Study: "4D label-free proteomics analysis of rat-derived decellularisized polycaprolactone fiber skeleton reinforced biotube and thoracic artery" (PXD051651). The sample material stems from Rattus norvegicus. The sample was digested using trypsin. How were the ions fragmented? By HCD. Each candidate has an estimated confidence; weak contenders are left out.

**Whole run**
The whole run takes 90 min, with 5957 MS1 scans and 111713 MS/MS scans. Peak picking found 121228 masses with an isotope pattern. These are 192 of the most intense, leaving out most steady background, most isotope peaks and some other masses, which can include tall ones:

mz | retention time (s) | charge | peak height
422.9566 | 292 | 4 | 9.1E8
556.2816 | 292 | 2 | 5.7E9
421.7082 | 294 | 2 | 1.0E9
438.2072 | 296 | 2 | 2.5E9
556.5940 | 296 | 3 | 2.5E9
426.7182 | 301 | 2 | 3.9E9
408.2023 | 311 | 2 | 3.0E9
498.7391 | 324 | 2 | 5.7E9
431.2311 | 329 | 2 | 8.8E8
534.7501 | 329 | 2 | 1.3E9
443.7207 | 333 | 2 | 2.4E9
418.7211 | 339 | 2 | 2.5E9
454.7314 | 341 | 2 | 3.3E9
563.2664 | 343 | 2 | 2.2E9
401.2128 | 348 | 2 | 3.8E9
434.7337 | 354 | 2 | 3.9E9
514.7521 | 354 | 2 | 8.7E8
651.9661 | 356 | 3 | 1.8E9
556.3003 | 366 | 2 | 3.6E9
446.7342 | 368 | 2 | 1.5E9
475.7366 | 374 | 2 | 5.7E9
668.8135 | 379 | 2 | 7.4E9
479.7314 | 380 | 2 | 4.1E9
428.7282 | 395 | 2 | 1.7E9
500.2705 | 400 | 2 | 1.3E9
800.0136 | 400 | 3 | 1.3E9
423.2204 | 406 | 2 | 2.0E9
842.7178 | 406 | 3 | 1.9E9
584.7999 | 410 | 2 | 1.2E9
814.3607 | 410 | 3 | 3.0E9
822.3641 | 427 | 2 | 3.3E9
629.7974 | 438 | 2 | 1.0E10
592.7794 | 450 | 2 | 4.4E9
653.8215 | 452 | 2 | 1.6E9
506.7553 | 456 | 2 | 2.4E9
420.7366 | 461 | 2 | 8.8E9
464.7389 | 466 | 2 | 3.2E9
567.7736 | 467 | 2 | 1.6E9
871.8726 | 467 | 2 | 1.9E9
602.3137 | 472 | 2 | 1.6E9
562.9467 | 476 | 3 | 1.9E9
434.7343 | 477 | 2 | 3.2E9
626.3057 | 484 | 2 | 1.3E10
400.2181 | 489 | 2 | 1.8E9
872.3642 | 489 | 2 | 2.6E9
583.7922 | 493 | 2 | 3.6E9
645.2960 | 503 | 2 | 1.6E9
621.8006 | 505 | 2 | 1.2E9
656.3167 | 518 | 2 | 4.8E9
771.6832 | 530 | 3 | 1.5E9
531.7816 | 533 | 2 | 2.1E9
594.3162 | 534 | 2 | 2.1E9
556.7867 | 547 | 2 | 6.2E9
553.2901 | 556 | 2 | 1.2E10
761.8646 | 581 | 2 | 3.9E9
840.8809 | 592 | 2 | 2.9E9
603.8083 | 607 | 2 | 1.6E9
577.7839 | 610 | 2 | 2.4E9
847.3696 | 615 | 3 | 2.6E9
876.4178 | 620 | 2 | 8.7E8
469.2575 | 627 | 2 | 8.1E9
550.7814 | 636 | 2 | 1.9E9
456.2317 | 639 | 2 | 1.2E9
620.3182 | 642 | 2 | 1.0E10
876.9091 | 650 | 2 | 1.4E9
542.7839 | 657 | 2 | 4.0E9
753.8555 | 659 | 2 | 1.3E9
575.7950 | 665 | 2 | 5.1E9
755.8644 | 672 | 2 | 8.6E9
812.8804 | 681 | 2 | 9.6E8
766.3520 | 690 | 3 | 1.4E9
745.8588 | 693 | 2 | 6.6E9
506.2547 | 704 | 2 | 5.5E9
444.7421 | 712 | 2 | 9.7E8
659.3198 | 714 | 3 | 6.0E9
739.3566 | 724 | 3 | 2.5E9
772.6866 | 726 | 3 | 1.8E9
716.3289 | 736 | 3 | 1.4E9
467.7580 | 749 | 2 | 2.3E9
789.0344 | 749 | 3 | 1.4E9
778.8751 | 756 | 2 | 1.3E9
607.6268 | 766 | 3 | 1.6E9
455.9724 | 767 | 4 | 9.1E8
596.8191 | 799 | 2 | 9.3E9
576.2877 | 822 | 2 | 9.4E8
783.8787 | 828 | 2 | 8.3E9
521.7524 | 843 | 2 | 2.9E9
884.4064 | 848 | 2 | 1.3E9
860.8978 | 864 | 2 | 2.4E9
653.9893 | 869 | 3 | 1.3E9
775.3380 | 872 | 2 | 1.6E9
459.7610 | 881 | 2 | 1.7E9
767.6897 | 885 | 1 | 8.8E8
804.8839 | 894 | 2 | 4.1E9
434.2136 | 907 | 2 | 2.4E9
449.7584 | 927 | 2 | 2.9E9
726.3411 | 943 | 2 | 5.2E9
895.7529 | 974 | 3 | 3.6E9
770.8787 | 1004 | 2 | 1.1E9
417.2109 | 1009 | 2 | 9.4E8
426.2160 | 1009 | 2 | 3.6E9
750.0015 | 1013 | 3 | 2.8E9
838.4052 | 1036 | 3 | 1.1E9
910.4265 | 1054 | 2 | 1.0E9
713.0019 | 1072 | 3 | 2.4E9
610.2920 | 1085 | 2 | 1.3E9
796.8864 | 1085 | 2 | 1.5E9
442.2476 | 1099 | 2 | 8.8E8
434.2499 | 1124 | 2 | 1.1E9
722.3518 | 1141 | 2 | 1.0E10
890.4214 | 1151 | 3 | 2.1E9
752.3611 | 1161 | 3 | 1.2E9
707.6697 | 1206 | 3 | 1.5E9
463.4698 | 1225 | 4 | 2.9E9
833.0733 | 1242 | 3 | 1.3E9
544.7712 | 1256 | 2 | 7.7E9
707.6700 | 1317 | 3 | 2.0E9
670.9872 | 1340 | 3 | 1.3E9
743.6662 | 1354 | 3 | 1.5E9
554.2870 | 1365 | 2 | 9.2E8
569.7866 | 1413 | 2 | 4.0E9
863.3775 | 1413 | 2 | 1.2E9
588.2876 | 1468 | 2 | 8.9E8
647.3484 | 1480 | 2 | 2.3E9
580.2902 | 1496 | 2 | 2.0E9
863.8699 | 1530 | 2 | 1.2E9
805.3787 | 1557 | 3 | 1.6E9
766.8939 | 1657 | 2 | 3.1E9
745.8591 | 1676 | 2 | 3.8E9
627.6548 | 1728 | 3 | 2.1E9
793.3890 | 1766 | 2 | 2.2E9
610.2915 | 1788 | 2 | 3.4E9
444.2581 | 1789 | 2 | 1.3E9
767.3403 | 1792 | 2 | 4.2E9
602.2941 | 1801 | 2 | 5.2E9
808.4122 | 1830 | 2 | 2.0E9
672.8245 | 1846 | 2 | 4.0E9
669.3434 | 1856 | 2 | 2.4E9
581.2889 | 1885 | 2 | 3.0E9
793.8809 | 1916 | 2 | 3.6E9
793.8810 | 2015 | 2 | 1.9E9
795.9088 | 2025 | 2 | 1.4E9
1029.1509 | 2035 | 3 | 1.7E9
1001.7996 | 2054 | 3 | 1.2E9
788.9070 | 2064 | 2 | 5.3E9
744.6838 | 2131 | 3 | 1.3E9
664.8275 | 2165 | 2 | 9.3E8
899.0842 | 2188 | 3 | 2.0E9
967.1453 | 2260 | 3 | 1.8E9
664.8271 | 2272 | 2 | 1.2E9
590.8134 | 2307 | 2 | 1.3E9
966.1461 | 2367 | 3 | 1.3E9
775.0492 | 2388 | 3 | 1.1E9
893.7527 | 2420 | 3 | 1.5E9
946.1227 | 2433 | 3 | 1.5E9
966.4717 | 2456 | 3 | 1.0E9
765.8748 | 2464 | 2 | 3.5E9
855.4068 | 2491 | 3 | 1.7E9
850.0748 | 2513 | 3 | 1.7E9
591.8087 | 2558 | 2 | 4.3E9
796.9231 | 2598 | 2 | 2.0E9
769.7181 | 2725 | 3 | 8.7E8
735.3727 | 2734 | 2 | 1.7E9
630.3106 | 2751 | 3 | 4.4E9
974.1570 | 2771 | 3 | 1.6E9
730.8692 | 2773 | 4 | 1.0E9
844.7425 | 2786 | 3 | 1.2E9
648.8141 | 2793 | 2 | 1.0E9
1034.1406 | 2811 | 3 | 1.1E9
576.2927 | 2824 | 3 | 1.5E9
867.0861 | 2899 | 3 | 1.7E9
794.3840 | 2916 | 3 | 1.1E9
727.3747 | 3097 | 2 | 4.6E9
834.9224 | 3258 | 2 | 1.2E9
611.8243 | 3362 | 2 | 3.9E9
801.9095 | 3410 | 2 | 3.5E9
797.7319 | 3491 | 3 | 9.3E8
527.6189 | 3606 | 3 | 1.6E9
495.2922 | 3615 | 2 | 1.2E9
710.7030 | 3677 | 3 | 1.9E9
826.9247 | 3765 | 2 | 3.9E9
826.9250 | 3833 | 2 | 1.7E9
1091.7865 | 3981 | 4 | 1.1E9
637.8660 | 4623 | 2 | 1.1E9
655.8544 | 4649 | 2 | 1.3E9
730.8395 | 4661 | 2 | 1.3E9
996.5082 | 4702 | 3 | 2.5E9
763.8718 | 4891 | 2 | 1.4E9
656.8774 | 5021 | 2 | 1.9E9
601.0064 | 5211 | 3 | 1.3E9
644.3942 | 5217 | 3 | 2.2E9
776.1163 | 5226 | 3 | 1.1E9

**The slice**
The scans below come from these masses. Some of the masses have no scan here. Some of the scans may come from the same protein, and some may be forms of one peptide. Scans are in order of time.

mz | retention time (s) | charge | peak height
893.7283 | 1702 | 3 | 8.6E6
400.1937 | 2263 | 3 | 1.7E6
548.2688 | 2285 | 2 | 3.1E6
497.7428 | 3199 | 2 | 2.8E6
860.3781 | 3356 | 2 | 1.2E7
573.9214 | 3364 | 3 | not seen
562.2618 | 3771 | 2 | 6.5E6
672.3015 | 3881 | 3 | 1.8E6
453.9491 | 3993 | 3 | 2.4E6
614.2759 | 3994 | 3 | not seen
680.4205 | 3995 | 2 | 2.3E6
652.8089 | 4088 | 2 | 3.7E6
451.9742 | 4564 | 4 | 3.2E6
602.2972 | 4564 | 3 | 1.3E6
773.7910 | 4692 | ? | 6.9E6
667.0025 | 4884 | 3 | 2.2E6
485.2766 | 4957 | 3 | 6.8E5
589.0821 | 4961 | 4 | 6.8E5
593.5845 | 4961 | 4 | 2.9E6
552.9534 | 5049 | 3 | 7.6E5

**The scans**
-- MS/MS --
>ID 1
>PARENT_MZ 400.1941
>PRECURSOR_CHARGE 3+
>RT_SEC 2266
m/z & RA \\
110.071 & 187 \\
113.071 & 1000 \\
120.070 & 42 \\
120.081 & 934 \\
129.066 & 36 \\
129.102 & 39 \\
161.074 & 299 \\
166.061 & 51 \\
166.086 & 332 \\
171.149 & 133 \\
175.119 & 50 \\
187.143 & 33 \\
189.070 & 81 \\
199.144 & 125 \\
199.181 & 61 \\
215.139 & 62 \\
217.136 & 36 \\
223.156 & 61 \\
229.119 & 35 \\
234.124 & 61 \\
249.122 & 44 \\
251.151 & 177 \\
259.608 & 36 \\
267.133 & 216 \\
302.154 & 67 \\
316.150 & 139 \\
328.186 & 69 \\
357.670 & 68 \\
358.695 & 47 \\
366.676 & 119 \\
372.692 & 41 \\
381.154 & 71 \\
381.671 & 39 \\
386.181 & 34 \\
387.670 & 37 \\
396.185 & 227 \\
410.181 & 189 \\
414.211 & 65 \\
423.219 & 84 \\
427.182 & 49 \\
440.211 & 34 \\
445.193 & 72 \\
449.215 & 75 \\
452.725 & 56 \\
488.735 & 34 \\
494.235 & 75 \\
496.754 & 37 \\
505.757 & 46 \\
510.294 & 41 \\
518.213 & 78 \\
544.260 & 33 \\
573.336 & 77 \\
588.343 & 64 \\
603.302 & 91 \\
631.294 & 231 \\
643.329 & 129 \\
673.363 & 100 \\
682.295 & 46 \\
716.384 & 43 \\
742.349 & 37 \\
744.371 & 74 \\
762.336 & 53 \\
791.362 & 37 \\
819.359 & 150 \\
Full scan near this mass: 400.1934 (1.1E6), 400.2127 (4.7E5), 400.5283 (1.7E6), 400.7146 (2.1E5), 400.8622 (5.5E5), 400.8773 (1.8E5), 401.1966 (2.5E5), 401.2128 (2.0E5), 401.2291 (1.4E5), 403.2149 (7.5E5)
Proposed peptide: GMLHQDHITF
Assignment confidence: almost certain, 99%
Peak identities: 110.071 immonium H, 120.081 immonium F, 161.074 a2, 166.086 y1, 189.070 b2, 249.122 y2-H2O, 267.133 y2, 302.154 b3, 381.154 int HQD, 410.181 b7^2, 440.211 y7-H2O^2, 449.215 y7^2, 494.235 int LHQD, 496.754 y8-H2O^2, 505.757 y8^2, 518.213 int HQDH, 682.295 b6, 742.349 y6-H2O, 791.362 a7, 819.359 b7

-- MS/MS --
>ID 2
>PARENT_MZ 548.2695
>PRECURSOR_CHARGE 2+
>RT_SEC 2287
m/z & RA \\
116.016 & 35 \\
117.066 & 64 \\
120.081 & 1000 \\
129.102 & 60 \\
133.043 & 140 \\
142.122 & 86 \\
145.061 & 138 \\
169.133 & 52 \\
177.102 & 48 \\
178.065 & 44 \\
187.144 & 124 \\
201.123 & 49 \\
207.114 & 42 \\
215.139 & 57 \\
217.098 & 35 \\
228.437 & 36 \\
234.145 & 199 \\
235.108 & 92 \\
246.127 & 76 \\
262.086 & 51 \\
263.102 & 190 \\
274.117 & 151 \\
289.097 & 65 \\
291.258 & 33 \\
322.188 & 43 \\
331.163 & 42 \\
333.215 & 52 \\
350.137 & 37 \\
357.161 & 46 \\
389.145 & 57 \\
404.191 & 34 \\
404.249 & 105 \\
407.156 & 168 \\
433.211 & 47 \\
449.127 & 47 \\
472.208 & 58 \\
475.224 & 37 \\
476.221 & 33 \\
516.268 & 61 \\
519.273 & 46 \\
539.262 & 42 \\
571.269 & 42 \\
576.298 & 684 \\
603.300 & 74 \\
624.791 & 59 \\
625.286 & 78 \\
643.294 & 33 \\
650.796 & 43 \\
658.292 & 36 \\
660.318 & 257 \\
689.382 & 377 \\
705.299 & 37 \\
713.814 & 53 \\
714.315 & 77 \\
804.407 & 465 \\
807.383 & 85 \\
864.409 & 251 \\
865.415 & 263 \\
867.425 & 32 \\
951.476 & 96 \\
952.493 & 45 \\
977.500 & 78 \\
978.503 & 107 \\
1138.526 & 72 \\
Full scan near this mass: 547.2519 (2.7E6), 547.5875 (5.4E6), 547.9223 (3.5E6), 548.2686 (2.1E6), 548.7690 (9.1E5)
Proposed peptide: GSFDIGDAVSK
Assignment confidence: almost certain, 99%
Peak identities: 117.066 a2, 120.081 immonium F, 129.102 y1-H2O, 145.061 b2, 207.114 int SF-CO, 217.098 int SF-H2O, 234.145 y2, 235.108 int SF, 263.102 int FD, 274.117 b3-H2O, 333.215 y3, 350.137 int SFD, 389.145 b4-H2O, 404.249 y4, 407.156 b4, 433.211 int FDIG, 519.273 y5, 539.262 precursor-H2O^2, 576.298 y6, 689.382 y7, 804.407 y8, 951.476 y9

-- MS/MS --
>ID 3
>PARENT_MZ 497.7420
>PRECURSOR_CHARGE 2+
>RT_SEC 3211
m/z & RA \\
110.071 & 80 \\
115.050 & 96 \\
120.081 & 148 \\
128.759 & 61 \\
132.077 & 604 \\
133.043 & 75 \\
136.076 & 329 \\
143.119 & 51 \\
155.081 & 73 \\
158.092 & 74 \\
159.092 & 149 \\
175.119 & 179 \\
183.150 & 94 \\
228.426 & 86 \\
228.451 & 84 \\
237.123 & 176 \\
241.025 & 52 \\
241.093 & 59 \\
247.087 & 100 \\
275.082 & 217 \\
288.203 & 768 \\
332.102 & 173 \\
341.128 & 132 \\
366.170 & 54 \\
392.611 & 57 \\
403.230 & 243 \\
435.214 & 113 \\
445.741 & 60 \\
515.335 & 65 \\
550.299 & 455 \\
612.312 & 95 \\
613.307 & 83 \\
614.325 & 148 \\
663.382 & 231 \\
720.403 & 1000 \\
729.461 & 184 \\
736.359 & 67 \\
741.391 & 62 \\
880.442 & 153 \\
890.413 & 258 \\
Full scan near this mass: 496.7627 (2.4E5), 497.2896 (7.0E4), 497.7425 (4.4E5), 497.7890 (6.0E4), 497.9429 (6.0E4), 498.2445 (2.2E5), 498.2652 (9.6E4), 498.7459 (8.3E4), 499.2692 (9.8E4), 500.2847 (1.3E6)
Proposed peptide: NC[Carbamidomethyl]GLFDLR
Assignment confidence: almost certain, 99%
Peak identities: 120.081 immonium F, 133.043 immonium C(cam), 158.092 y1-NH3, 175.119 y1, 247.087 a2, 275.082 b2, 288.203 y2, 332.102 b3, 403.230 y3, 550.299 y4, 663.382 y5, 720.403 y6, 880.442 y7

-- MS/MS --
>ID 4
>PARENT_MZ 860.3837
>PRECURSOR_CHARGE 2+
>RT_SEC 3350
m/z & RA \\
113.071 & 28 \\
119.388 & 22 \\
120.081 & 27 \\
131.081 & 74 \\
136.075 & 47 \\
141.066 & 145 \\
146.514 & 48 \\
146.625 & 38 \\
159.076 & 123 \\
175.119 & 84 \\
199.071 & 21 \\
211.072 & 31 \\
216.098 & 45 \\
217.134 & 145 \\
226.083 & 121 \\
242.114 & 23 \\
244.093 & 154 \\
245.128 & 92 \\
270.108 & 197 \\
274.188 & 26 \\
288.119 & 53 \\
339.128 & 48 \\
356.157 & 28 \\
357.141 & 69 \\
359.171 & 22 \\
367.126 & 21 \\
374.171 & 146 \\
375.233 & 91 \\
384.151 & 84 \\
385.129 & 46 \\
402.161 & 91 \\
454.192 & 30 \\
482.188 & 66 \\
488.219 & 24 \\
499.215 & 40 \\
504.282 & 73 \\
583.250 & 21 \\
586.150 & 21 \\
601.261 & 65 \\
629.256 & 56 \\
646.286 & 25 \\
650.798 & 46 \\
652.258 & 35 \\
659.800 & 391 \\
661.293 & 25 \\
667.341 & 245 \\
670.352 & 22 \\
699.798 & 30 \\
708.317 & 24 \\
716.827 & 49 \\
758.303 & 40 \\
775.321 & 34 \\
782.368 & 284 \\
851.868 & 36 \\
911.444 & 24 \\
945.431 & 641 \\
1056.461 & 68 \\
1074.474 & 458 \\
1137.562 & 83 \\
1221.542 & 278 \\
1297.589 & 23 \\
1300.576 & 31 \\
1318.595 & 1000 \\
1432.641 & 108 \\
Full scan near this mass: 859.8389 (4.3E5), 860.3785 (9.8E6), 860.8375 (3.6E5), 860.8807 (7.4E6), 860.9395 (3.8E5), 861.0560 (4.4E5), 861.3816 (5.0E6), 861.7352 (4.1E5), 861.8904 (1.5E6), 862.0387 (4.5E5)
Proposed peptide: GTENPFEYDYETVR
Assignment confidence: highly likely, 90%
Peak identities: 120.081 immonium F, 131.081 a2, 136.075 immonium Y, 141.066 b2-H2O, 159.076 b2, 175.119 y1, 216.098 int EN-CO, 217.134 int PF-CO, 226.083 int EN-H2O, 244.093 int EN, 245.128 int PF, 270.108 b3-H2O, 274.188 y2, 288.119 b3, 359.171 int NPF, 374.171 int PFE, 375.233 y3, 384.151 b4-H2O, 402.161 b4, 482.188 b5-NH3, 499.215 b5, 504.282 y4, 629.256 b6-NH3, 646.286 b6, 650.798 y10-H2O^2, 652.258 int PFEYD, 659.800 y10^2, 667.341 y5, 716.827 y11^2, 758.303 b7-NH3, 775.321 b7, 782.368 y6, 851.868 precursor-NH3^2, 945.431 y7, 1056.461 y8-H2O, 1074.474 y8, 1221.542 y9, 1300.576 y10-H2O, 1318.595 y10, 1432.641 y11

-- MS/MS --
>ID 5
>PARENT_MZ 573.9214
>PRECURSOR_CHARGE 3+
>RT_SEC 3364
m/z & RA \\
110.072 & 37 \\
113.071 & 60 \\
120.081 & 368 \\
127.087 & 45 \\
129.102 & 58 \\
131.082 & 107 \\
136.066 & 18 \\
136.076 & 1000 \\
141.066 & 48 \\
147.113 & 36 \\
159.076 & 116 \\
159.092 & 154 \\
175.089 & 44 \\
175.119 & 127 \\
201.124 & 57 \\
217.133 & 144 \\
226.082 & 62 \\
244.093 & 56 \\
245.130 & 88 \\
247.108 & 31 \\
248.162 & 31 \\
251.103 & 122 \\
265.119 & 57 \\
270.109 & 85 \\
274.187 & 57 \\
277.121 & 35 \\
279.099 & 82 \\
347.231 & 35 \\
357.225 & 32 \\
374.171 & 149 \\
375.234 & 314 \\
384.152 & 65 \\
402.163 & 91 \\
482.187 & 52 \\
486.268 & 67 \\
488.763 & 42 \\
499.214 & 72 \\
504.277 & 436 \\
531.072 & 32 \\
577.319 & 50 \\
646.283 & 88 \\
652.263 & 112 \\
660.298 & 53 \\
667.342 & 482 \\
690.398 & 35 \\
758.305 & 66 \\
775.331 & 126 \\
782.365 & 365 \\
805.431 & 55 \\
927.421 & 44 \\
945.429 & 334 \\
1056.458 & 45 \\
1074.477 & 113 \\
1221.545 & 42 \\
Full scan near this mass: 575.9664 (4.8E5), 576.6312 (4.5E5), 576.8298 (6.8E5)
Same neutral mass as scan 4, at another charge and at about the same time. Shared peaks include that scan's y2, y3, y4, y5, y6, y7, y8 and y9.
Proposed peptide: GTENPFEYDYETVR
Assignment confidence: almost certain, 99%
Peak identities: 120.081 immonium F, 131.082 a2, 136.076 immonium Y, 141.066 b2-H2O, 159.076 b2, 175.119 y1, 201.124 int TV, 217.133 int PF-CO, 226.082 int EN-H2O, 244.093 int EN, 245.130 int PF, 251.103 int YD-CO, 270.109 b3-H2O, 274.187 y2, 279.099 int YD, 357.225 y3-H2O, 374.171 int PFE, 375.234 y3, 384.152 b4-H2O, 402.163 b4, 482.187 b5-NH3, 486.268 y4-H2O, 499.214 b5, 504.277 y4, 646.283 b6, 652.263 int PFEYD, 667.342 y5, 758.305 b7-NH3, 775.331 b7, 782.365 y6, 927.421 y7-H2O, 945.429 y7, 1056.458 y8-H2O, 1074.477 y8, 1221.545 y9

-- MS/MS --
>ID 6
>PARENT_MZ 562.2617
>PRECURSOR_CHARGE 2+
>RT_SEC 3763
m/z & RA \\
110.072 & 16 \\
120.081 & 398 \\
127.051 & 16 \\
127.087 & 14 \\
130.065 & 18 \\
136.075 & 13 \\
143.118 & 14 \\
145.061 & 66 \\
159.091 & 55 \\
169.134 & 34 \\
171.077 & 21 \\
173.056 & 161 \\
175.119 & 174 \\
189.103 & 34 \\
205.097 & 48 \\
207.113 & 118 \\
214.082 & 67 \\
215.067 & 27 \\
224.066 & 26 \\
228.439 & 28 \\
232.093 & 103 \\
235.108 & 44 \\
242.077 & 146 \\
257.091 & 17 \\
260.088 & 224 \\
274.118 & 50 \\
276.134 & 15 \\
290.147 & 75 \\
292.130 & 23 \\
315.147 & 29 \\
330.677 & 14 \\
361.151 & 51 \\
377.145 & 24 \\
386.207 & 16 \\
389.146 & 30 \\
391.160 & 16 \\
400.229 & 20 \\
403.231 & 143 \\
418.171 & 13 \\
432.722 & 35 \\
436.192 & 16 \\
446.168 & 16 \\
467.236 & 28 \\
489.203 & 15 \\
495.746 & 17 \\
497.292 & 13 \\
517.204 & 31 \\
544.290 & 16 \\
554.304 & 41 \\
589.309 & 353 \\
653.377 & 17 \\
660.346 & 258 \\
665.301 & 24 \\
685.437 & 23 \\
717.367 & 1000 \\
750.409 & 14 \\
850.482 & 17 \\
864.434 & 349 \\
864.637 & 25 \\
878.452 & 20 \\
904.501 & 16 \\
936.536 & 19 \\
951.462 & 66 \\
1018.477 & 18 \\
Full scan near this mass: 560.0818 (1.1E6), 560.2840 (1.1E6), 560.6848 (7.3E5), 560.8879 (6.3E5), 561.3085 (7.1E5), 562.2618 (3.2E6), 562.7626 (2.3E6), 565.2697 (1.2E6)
Proposed peptide: DGSFGAWLDR
Assignment confidence: almost certain, 99%
Peak identities: 120.081 immonium F, 145.061 a2, 159.091 immonium W, 173.056 b2, 175.119 y1, 205.097 int FG, 207.113 int SF-CO, 232.093 a3, 235.108 int SF, 242.077 b3-H2O, 260.088 b3, 274.118 int GSF-H2O, 276.134 int FGA, 290.147 y2, 292.130 int GSF, 315.147 int GAW, 330.677 y5^2, 386.207 y3-NH3, 389.146 b4-H2O, 403.231 y3, 432.722 y7^2, 446.168 b5-H2O, 467.236 y8-H2O^2, 495.746 y9-H2O^2, 517.204 b6-H2O, 589.309 y4, 660.346 y5, 717.367 y6, 864.434 y7, 951.462 y8

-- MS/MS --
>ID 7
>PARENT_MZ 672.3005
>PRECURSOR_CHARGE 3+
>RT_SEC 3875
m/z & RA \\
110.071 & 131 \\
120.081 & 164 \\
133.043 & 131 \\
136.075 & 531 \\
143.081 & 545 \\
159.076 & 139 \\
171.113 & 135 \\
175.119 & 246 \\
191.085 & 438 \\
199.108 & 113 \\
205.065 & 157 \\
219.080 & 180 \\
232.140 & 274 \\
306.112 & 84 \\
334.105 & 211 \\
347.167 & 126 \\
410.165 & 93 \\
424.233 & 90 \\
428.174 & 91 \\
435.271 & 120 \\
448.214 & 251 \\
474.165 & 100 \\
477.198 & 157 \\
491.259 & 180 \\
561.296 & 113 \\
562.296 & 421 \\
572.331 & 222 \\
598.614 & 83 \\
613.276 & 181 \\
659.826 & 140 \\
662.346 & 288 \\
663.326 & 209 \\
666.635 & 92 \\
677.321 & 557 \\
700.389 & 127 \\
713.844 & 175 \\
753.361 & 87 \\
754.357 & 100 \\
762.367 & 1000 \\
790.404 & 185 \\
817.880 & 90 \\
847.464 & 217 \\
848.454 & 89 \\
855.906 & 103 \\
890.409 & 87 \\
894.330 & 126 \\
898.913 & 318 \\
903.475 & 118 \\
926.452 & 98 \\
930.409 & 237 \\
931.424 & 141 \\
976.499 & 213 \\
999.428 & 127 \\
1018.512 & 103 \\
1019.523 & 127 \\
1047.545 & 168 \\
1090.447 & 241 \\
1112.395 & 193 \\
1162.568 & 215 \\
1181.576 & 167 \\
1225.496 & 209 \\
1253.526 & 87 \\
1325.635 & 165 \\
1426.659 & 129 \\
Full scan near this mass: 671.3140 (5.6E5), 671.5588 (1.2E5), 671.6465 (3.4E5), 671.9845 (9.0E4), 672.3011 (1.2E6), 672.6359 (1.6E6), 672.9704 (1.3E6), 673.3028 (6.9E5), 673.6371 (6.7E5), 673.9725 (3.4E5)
Proposed peptide: GTM[Oxidation]GEPTYDAEFQHFLR
Assignment confidence: almost certain, 99%
Peak identities: 110.071 immonium H, 120.081 immonium F, 136.075 immonium Y, 159.076 b2, 175.119 y1, 306.112 b3, 334.105 int M[Oxidation]GE, 424.233 y6^2, 435.271 y3, 474.165 b5-H2O, 477.198 int PTYD, 572.331 y4, 663.326 y10^2, 666.635 precursor-NH3^3, 700.389 y5, 713.844 y11^2, 753.361 y12-H2O^2, 762.367 y12^2, 817.880 y13-H2O^2, 847.464 y6, 976.499 y7, 1047.545 y8, 1162.568 y9, 1325.635 y10, 1426.659 y11

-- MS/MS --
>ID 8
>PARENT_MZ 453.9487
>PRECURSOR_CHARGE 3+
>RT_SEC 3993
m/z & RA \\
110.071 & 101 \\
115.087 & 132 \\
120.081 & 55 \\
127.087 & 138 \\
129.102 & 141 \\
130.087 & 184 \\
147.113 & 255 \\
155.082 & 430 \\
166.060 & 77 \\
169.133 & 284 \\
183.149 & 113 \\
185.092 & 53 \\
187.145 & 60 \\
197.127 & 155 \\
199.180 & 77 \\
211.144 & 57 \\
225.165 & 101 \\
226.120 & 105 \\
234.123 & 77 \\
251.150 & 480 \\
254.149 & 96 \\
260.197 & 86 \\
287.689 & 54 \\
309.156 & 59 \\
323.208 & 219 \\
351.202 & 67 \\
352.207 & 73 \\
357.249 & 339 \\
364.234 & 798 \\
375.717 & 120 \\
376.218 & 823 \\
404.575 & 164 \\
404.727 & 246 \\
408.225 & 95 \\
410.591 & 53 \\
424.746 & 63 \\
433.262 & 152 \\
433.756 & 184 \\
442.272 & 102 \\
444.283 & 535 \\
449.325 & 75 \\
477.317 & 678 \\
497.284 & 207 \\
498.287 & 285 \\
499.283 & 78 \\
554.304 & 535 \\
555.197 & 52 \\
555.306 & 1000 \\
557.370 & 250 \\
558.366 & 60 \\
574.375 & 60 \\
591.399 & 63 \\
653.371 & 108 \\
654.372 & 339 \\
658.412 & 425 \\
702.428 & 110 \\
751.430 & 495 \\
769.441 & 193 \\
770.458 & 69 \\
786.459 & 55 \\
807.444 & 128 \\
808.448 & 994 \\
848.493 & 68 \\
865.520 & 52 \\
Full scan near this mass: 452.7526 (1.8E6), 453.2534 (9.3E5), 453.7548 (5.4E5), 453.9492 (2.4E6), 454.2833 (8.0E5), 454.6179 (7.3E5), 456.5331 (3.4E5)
Proposed peptide: LHLIPQTLSPLK
Assignment confidence: almost certain, 99%
Peak identities: 110.071 immonium H, 129.102 y1-H2O, 130.087 y1-NH3, 147.113 y1, 251.150 b2, 260.197 y2, 287.689 b5^2, 357.249 y3, 364.234 b3, 433.262 y8-H2O^2, 433.756 y8-NH3^2, 444.283 y4, 449.325 a4, 477.317 b4, 557.370 y5, 574.375 b5, 658.412 y6, 702.428 b6, 769.441 y7-NH3, 865.520 y8-H2O

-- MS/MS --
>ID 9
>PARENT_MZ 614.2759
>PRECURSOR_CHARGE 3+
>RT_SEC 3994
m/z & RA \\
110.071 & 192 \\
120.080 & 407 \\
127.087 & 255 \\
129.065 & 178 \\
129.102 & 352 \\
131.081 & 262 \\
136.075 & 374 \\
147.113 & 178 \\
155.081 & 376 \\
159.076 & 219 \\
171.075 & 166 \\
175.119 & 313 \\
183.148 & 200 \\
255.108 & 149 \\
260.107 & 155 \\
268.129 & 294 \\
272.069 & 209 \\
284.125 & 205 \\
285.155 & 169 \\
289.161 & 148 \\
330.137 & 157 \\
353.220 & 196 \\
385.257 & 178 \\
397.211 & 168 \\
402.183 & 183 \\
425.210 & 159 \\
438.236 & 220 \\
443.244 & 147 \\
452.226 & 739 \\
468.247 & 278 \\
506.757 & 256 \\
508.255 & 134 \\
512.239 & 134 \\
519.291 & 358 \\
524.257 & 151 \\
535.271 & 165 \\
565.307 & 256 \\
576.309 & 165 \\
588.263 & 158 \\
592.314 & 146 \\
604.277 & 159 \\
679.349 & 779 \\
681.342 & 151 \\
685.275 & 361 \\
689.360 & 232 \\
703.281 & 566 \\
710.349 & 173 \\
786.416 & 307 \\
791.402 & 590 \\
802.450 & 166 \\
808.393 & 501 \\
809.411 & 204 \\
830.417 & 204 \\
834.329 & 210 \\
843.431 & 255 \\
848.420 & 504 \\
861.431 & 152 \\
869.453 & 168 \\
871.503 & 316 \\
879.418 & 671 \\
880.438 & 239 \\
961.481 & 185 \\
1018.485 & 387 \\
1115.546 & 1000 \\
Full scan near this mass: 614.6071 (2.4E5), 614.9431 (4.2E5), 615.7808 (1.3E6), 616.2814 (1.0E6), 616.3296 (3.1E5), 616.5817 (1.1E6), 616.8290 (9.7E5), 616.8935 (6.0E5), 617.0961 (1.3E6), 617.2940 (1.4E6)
Proposed peptide: QC[Carbamidomethyl]LWDMQAENIYNR
Assignment confidence: almost certain, 99%
Peak identities: 136.075 immonium Y, 175.119 y1, 272.069 b2-NH3, 289.161 y2, 402.183 b3, 452.226 y3, 565.307 y4, 588.263 b4, 679.349 y5, 685.275 b5-H2O, 703.281 b5, 808.393 y6, 834.329 b6, 861.431 y7-H2O, 879.418 y7

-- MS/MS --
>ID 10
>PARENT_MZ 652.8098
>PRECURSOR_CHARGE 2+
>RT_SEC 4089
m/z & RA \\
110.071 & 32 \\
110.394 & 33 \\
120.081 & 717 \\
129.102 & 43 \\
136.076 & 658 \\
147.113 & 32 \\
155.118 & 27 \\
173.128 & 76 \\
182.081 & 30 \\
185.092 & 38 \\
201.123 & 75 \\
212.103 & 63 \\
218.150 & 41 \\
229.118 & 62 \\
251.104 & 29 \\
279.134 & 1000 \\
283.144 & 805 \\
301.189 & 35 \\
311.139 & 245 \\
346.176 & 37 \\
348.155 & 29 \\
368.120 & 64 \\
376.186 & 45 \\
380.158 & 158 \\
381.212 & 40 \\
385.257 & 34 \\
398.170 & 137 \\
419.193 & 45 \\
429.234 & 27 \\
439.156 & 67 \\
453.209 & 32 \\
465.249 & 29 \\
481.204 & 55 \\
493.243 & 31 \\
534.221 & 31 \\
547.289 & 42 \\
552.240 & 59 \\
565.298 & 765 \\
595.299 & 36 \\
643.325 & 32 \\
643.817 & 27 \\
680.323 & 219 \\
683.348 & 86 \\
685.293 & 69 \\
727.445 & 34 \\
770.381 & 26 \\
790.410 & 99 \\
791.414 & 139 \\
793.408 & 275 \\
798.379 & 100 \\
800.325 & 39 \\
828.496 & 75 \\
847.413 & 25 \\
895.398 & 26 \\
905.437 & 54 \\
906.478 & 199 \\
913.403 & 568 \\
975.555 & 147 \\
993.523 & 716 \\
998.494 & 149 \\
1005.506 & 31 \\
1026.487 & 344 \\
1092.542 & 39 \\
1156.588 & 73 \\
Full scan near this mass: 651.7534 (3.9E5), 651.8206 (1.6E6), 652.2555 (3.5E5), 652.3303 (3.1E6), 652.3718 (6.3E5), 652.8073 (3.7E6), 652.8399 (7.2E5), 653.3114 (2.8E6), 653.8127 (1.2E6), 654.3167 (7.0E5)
Proposed peptide: IDFVAHDDIPY
Assignment confidence: almost certain, 99%
Peak identities: 110.071 immonium H, 120.081 immonium F, 136.076 immonium Y, 182.081 y1, 201.123 a2, 229.118 b2, 279.134 y2, 368.120 int HDD, 376.186 b3, 439.156 int AHDD, 481.204 int HDDI, 683.348 b6, 770.381 a7, 798.379 b7, 895.398 b8-H2O, 913.403 b8, 998.494 a9, 1026.487 b9

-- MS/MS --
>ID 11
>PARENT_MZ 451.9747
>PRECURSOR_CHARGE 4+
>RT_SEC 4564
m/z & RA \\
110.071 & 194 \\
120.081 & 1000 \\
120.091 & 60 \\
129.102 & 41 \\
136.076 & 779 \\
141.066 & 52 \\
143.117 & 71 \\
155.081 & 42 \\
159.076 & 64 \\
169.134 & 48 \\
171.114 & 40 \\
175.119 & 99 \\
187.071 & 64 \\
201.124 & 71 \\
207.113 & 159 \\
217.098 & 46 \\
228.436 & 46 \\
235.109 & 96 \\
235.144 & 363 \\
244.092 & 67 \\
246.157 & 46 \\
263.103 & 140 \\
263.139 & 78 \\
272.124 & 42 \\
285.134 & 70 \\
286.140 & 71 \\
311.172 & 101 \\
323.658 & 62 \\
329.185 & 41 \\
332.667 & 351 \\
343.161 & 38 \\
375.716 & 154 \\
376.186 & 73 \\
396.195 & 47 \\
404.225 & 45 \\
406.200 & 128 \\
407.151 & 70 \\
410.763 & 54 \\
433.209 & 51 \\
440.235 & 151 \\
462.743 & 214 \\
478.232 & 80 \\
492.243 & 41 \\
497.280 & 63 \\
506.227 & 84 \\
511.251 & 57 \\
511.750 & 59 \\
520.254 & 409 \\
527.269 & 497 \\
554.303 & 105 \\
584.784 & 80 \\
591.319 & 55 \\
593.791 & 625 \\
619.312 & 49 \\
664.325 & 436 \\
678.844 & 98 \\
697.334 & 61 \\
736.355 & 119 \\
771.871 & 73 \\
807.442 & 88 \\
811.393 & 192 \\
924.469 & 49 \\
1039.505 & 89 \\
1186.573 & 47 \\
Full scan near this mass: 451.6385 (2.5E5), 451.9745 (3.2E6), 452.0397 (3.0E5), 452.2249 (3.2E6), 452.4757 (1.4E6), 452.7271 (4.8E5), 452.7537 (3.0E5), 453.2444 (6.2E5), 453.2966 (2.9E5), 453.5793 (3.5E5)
Proposed peptide: VYADGIFDLFHSGHAR
Assignment confidence: almost certain, 99%
Peak identities: 110.071 immonium H, 120.081 immonium F, 136.076 immonium Y, 143.117 int GI-CO, 159.076 int AD-CO, 171.114 int GI, 175.119 y1, 187.071 int AD, 207.113 int YA-CO, 235.109 int YA, 235.144 a2, 244.092 int ADG, 246.157 y2, 263.103 int FD, 263.139 b2, 285.134 int FH, 286.140 int DGI, 323.658 y6-H2O^2, 332.667 y6^2, 376.186 int IFD, 396.195 y10^3, 406.200 y7^2, 433.209 int DGIF, 440.235 y4, 462.743 y8^2, 478.232 a5, 506.227 b5, 511.251 y9-H2O^2, 511.750 y9-H2O^2 13C, 520.254 y9^2, 527.269 y5, 584.784 y10-H2O^2, 593.791 y10^2, 619.312 b6, 664.325 y6, 678.844 y12^2, 736.355 y13^2, 771.871 y14^2, 811.393 y7, 924.469 y8, 1039.505 y9, 1186.573 y10

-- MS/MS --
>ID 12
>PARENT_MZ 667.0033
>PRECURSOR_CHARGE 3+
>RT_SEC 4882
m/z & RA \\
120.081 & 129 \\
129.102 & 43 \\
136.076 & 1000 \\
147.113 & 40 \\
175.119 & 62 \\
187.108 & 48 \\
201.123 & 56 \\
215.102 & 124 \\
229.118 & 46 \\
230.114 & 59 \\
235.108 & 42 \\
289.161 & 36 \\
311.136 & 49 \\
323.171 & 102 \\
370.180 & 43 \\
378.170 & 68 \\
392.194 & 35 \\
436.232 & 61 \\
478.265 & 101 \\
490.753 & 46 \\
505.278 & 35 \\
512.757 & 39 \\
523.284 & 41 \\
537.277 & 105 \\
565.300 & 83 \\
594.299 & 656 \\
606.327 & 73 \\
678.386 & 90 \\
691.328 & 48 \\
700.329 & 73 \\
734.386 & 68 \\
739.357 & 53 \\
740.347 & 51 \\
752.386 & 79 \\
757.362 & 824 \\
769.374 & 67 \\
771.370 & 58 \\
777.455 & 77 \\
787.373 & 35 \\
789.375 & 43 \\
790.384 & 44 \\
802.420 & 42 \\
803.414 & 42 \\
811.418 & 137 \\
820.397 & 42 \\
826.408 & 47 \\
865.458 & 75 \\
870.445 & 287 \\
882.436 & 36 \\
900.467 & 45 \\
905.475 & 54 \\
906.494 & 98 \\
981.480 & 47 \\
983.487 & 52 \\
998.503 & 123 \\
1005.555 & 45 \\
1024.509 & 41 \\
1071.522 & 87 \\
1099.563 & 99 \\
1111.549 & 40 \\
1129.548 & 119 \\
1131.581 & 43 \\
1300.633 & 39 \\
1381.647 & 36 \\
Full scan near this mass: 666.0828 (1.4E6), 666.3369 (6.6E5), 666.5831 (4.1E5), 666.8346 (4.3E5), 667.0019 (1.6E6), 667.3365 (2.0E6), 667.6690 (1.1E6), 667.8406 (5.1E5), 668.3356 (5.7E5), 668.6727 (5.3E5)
Proposed peptide: VDYPGPASLTQIYGTFNR
Assignment confidence: almost certain, 99%
Peak identities: 120.081 immonium F, 136.076 immonium Y, 175.119 y1, 187.108 a2, 201.123 int SL, 215.102 b2, 230.114 int TQ, 289.161 y2, 323.171 int PGPA, 370.180 y6-H2O^2, 378.170 b3, 436.232 y3, 490.753 y8-H2O^2, 523.284 int PGPASL, 537.277 y4, 594.299 y5, 700.329 b7, 734.386 y13^2, 739.357 y6-H2O, 757.362 y6, 802.420 y15-H2O^2, 811.418 y15^2, 870.445 y7, 882.436 b9-H2O, 981.480 y8-NH3, 983.487 b10-H2O, 998.503 y8, 1099.563 y9, 1111.549 b11-H2O, 1129.548 b11

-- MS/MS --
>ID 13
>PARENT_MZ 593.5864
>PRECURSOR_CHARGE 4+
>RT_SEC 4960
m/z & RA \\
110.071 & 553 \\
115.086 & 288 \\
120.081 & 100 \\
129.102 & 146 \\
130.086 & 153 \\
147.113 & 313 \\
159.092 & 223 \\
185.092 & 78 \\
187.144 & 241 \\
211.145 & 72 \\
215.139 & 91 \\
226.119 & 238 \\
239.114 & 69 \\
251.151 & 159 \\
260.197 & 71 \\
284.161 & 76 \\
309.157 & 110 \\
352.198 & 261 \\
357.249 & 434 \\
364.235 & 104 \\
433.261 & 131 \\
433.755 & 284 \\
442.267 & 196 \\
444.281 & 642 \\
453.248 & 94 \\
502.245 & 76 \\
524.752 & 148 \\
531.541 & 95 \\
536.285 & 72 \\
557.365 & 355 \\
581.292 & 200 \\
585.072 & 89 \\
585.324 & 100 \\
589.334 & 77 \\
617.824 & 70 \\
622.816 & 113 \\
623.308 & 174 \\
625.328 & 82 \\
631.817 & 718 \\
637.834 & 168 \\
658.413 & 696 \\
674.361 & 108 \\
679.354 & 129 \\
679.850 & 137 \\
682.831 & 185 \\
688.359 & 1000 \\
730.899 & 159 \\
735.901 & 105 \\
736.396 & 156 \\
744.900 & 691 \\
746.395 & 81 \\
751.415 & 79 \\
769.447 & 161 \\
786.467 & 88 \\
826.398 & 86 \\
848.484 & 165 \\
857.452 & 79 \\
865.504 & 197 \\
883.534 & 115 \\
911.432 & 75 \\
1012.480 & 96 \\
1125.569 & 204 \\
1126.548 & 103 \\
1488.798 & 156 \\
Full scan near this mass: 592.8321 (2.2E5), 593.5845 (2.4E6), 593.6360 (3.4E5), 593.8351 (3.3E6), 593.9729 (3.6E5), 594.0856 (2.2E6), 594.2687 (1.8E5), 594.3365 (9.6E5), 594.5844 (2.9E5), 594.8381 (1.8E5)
Relative to scan 8, the neutral mass is about 1011.49 Da heavier. Recurring here: scan 8's y1, y2, y3, y4, y5 and y6. Shifted by that mass: scan 8's b4 to 1488.798 (b13 here).
Proposed peptide: TLHTTASNWLHLIPQTLSPLK
Assignment confidence: almost certain, 99%
Peak identities: 110.071 immonium H, 129.102 y1-H2O, 130.086 y1-NH3, 147.113 y1, 159.092 immonium W, 185.092 int SP, 187.144 a2, 211.145 int IP, 215.139 b2, 226.119 int PQ, 239.114 int HT, 251.151 int LH, 260.197 y2, 352.198 b3, 357.249 y3, 364.235 int LHL, 433.261 y8-H2O^2, 433.755 y8-NH3^2, 442.267 y8^2, 444.281 y4, 453.248 b4, 536.285 b5-H2O, 557.365 y5, 622.816 b11-H2O^2, 623.308 b11-NH3^2, 625.328 b6, 631.817 b11^2, 658.413 y6, 679.354 b12-H2O^2, 679.850 b12-NH3^2, 688.359 b12^2, 735.901 b13-H2O^2, 736.396 b13-H2O^2 13C, 744.900 b13^2, 769.447 y7-NH3, 786.467 y7, 826.398 b8, 857.452 b15^2, 1012.480 b9, 1125.569 b10, 1488.798 b13

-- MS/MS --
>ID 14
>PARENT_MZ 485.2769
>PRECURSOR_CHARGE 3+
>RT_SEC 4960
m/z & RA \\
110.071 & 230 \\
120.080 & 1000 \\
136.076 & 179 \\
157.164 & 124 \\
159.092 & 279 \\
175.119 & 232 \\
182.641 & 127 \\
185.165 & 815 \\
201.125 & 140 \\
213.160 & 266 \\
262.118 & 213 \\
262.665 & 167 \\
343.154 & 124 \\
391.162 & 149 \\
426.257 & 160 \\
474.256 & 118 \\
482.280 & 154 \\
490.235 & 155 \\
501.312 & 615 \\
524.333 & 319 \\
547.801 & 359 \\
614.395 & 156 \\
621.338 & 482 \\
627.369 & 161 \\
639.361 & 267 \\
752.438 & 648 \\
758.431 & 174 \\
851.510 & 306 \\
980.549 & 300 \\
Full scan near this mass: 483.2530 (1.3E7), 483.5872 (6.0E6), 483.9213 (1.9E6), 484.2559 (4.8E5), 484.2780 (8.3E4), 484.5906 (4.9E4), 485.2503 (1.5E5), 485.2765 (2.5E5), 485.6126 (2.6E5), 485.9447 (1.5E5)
Proposed peptide: VLFNEVLDHVLR
Assignment confidence: almost certain, 99%
Peak identities: 110.071 immonium H, 120.080 immonium F, 175.119 y1, 185.165 a2, 213.160 b2, 262.118 int FN, 262.665 y4^2, 391.162 int FNE, 426.257 y7^2, 524.333 y4, 547.801 y9^2, 621.338 y10^2, 639.361 y5, 752.438 y6, 851.510 y7, 980.549 y8

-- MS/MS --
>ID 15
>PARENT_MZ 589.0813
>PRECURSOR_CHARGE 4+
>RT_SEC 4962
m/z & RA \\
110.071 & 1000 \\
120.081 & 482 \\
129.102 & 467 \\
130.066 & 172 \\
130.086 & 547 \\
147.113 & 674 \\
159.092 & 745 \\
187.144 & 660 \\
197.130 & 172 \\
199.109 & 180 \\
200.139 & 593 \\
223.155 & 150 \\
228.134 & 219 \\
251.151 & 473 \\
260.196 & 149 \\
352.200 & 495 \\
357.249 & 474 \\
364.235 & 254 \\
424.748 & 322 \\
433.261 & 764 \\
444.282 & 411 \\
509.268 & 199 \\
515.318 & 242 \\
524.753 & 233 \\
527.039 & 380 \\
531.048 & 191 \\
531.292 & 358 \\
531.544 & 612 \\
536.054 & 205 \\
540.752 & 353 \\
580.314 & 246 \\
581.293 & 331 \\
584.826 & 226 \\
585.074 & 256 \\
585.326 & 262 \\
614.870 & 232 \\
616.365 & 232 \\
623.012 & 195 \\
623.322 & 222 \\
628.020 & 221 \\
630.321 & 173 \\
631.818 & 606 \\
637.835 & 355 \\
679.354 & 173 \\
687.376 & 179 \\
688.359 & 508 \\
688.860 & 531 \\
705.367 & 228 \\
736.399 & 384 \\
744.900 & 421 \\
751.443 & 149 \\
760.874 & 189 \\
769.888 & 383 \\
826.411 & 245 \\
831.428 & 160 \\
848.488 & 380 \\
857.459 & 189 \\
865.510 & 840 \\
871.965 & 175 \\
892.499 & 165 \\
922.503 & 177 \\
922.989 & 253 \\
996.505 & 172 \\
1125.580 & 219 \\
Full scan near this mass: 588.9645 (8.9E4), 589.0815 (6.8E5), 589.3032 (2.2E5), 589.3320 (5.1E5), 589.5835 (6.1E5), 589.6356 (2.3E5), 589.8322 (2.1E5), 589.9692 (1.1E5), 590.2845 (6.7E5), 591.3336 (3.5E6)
Compared with scan 13, the neutral mass is about 18.02 Da lighter. The peaks in common include that scan's b11^2, b12^2, b13^2, b15^2, y1, y2, y3 and y4. Shifted by that mass, divided by the ion's charge: scan 13's y8^2 to 433.261.
Proposed peptide: TLHTTASNWLHLIPQT[Dehydrated]LSPLK
Assignment confidence: highly likely, 85%
Peak identities: 110.071 immonium H, 129.102 y1-H2O, 130.086 y1-NH3, 147.113 y1, 159.092 immonium W, 187.144 a2, 197.130 b2-H2O, 223.155 int LH-CO, 251.151 int LH, 260.196 y2, 352.200 b3, 357.249 y3, 364.235 int LHL, 424.748 y8-NH3^2, 433.261 y8^2, 444.282 y4, 584.826 precursor-NH3^4, 585.074 precursor-NH3^4 13C, 585.326 precursor-NH3^4 13C2, 614.870 y11^2, 631.818 b11^2, 679.354 b12-H2O^2, 688.359 b12^2, 688.860 b12^2 13C, 736.399 b20^3, 744.900 b13^2, 751.443 y7-NH3, 826.411 b8, 848.488 y8-NH3, 857.459 b15^2, 865.510 y8, 1125.580 b10

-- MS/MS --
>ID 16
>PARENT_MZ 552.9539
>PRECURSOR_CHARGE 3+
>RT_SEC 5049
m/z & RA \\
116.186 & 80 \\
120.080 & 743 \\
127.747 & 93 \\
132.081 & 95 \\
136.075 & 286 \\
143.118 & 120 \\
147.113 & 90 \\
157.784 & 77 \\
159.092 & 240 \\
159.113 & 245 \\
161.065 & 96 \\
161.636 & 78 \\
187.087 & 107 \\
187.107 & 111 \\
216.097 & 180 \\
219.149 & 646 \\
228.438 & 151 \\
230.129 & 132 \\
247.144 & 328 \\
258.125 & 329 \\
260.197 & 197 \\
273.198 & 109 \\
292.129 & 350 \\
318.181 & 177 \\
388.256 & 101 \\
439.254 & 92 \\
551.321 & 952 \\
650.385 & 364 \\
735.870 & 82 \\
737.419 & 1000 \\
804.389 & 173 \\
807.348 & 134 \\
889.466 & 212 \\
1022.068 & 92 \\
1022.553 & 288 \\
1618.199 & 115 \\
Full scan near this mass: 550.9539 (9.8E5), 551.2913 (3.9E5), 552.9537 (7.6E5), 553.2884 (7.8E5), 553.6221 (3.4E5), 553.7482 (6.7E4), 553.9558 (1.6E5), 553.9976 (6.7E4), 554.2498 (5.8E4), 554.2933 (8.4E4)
Proposed peptide: FVAWMN[Deamidated]GLSVYQIK
Assignment confidence: highly likely, 90%
Peak identities: 120.080 immonium F, 136.075 immonium Y, 147.113 y1, 159.092 immonium W, 159.113 int SV-CO, 187.107 int SV, 219.149 a2, 230.129 int AW-CO, 247.144 b2, 258.125 int AW, 260.197 y2, 292.129 int YQ, 318.181 b3, 388.256 y3, 551.321 y4, 650.385 y5, 737.419 y6, 807.348 b7, 1022.553 y9

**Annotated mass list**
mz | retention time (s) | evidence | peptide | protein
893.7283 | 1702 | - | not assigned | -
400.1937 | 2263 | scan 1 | GMLHQDHITF | Dync1h1
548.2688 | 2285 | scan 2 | GSFDIGDAVSK | a variant or close relative of C4
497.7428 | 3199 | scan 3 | NC[Carbamidomethyl]GLFDLR | a variant or close relative of C4
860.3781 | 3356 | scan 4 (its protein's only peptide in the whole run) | GTENPFEYDYETVR | Fxyd2 (rests on one peptide)
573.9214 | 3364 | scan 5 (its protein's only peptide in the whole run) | GTENPFEYDYETVR | Fxyd2 (rests on one peptide)
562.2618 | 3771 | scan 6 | DGSFGAWLDR | a variant or close relative of C4
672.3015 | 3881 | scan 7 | GTM[Oxidation]GEPTYDAEFQHFLR | Dync1h1
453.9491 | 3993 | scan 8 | LHLIPQTLSPLK | Dync1h1
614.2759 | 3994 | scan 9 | QC[Carbamidomethyl]LWDMQAENIYNR | Dync1h1
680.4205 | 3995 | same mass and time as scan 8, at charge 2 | LHLIPQTLSPLK | Dync1h1
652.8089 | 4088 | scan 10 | IDFVAHDDIPY | Pcyt1a (or a close relative)
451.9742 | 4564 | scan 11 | VYADGIFDLFHSGHAR | Pcyt1a (or a close relative)
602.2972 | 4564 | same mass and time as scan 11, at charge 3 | VYADGIFDLFHSGHAR | Pcyt1a (or a close relative)
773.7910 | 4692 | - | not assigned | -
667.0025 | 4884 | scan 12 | VDYPGPASLTQIYGTFNR | Dync1h1
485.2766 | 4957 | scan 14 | VLFNEVLDHVLR | Dync1h1
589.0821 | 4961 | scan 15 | TLHTTASNWLHLIPQT[Dehydrated]LSPLK | Dync1h1
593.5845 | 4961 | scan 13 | TLHTTASNWLHLIPQTLSPLK | Dync1h1
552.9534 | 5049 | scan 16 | FVAWMN[Deamidated]GLSVYQIK | Dync1h1

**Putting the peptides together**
- Scans 1, 7, 8, 9, 12, 13, 14, 15 and 16: 8 peptides of Cytoplasmic dynein 1 heavy chain 1 (Dync1h1, P38650). These scans cover residues 1056-1069, 2734-2751, 2908-2919, 2947-2960, 3872-3881, 3892-3908 and 4377-4397 of its 4644 residues.
- Scans 2, 3 and 6: 3 peptides of Complement C4 (C4, P08649) or of its close relatives.
- Scans 10 and 11: 2 peptides of Choline-phosphate cytidylyltransferase A (Pcyt1a, P19836). These scans cover residues 79-94 and 163-173 of its 367 residues. Each could also come from a close relative.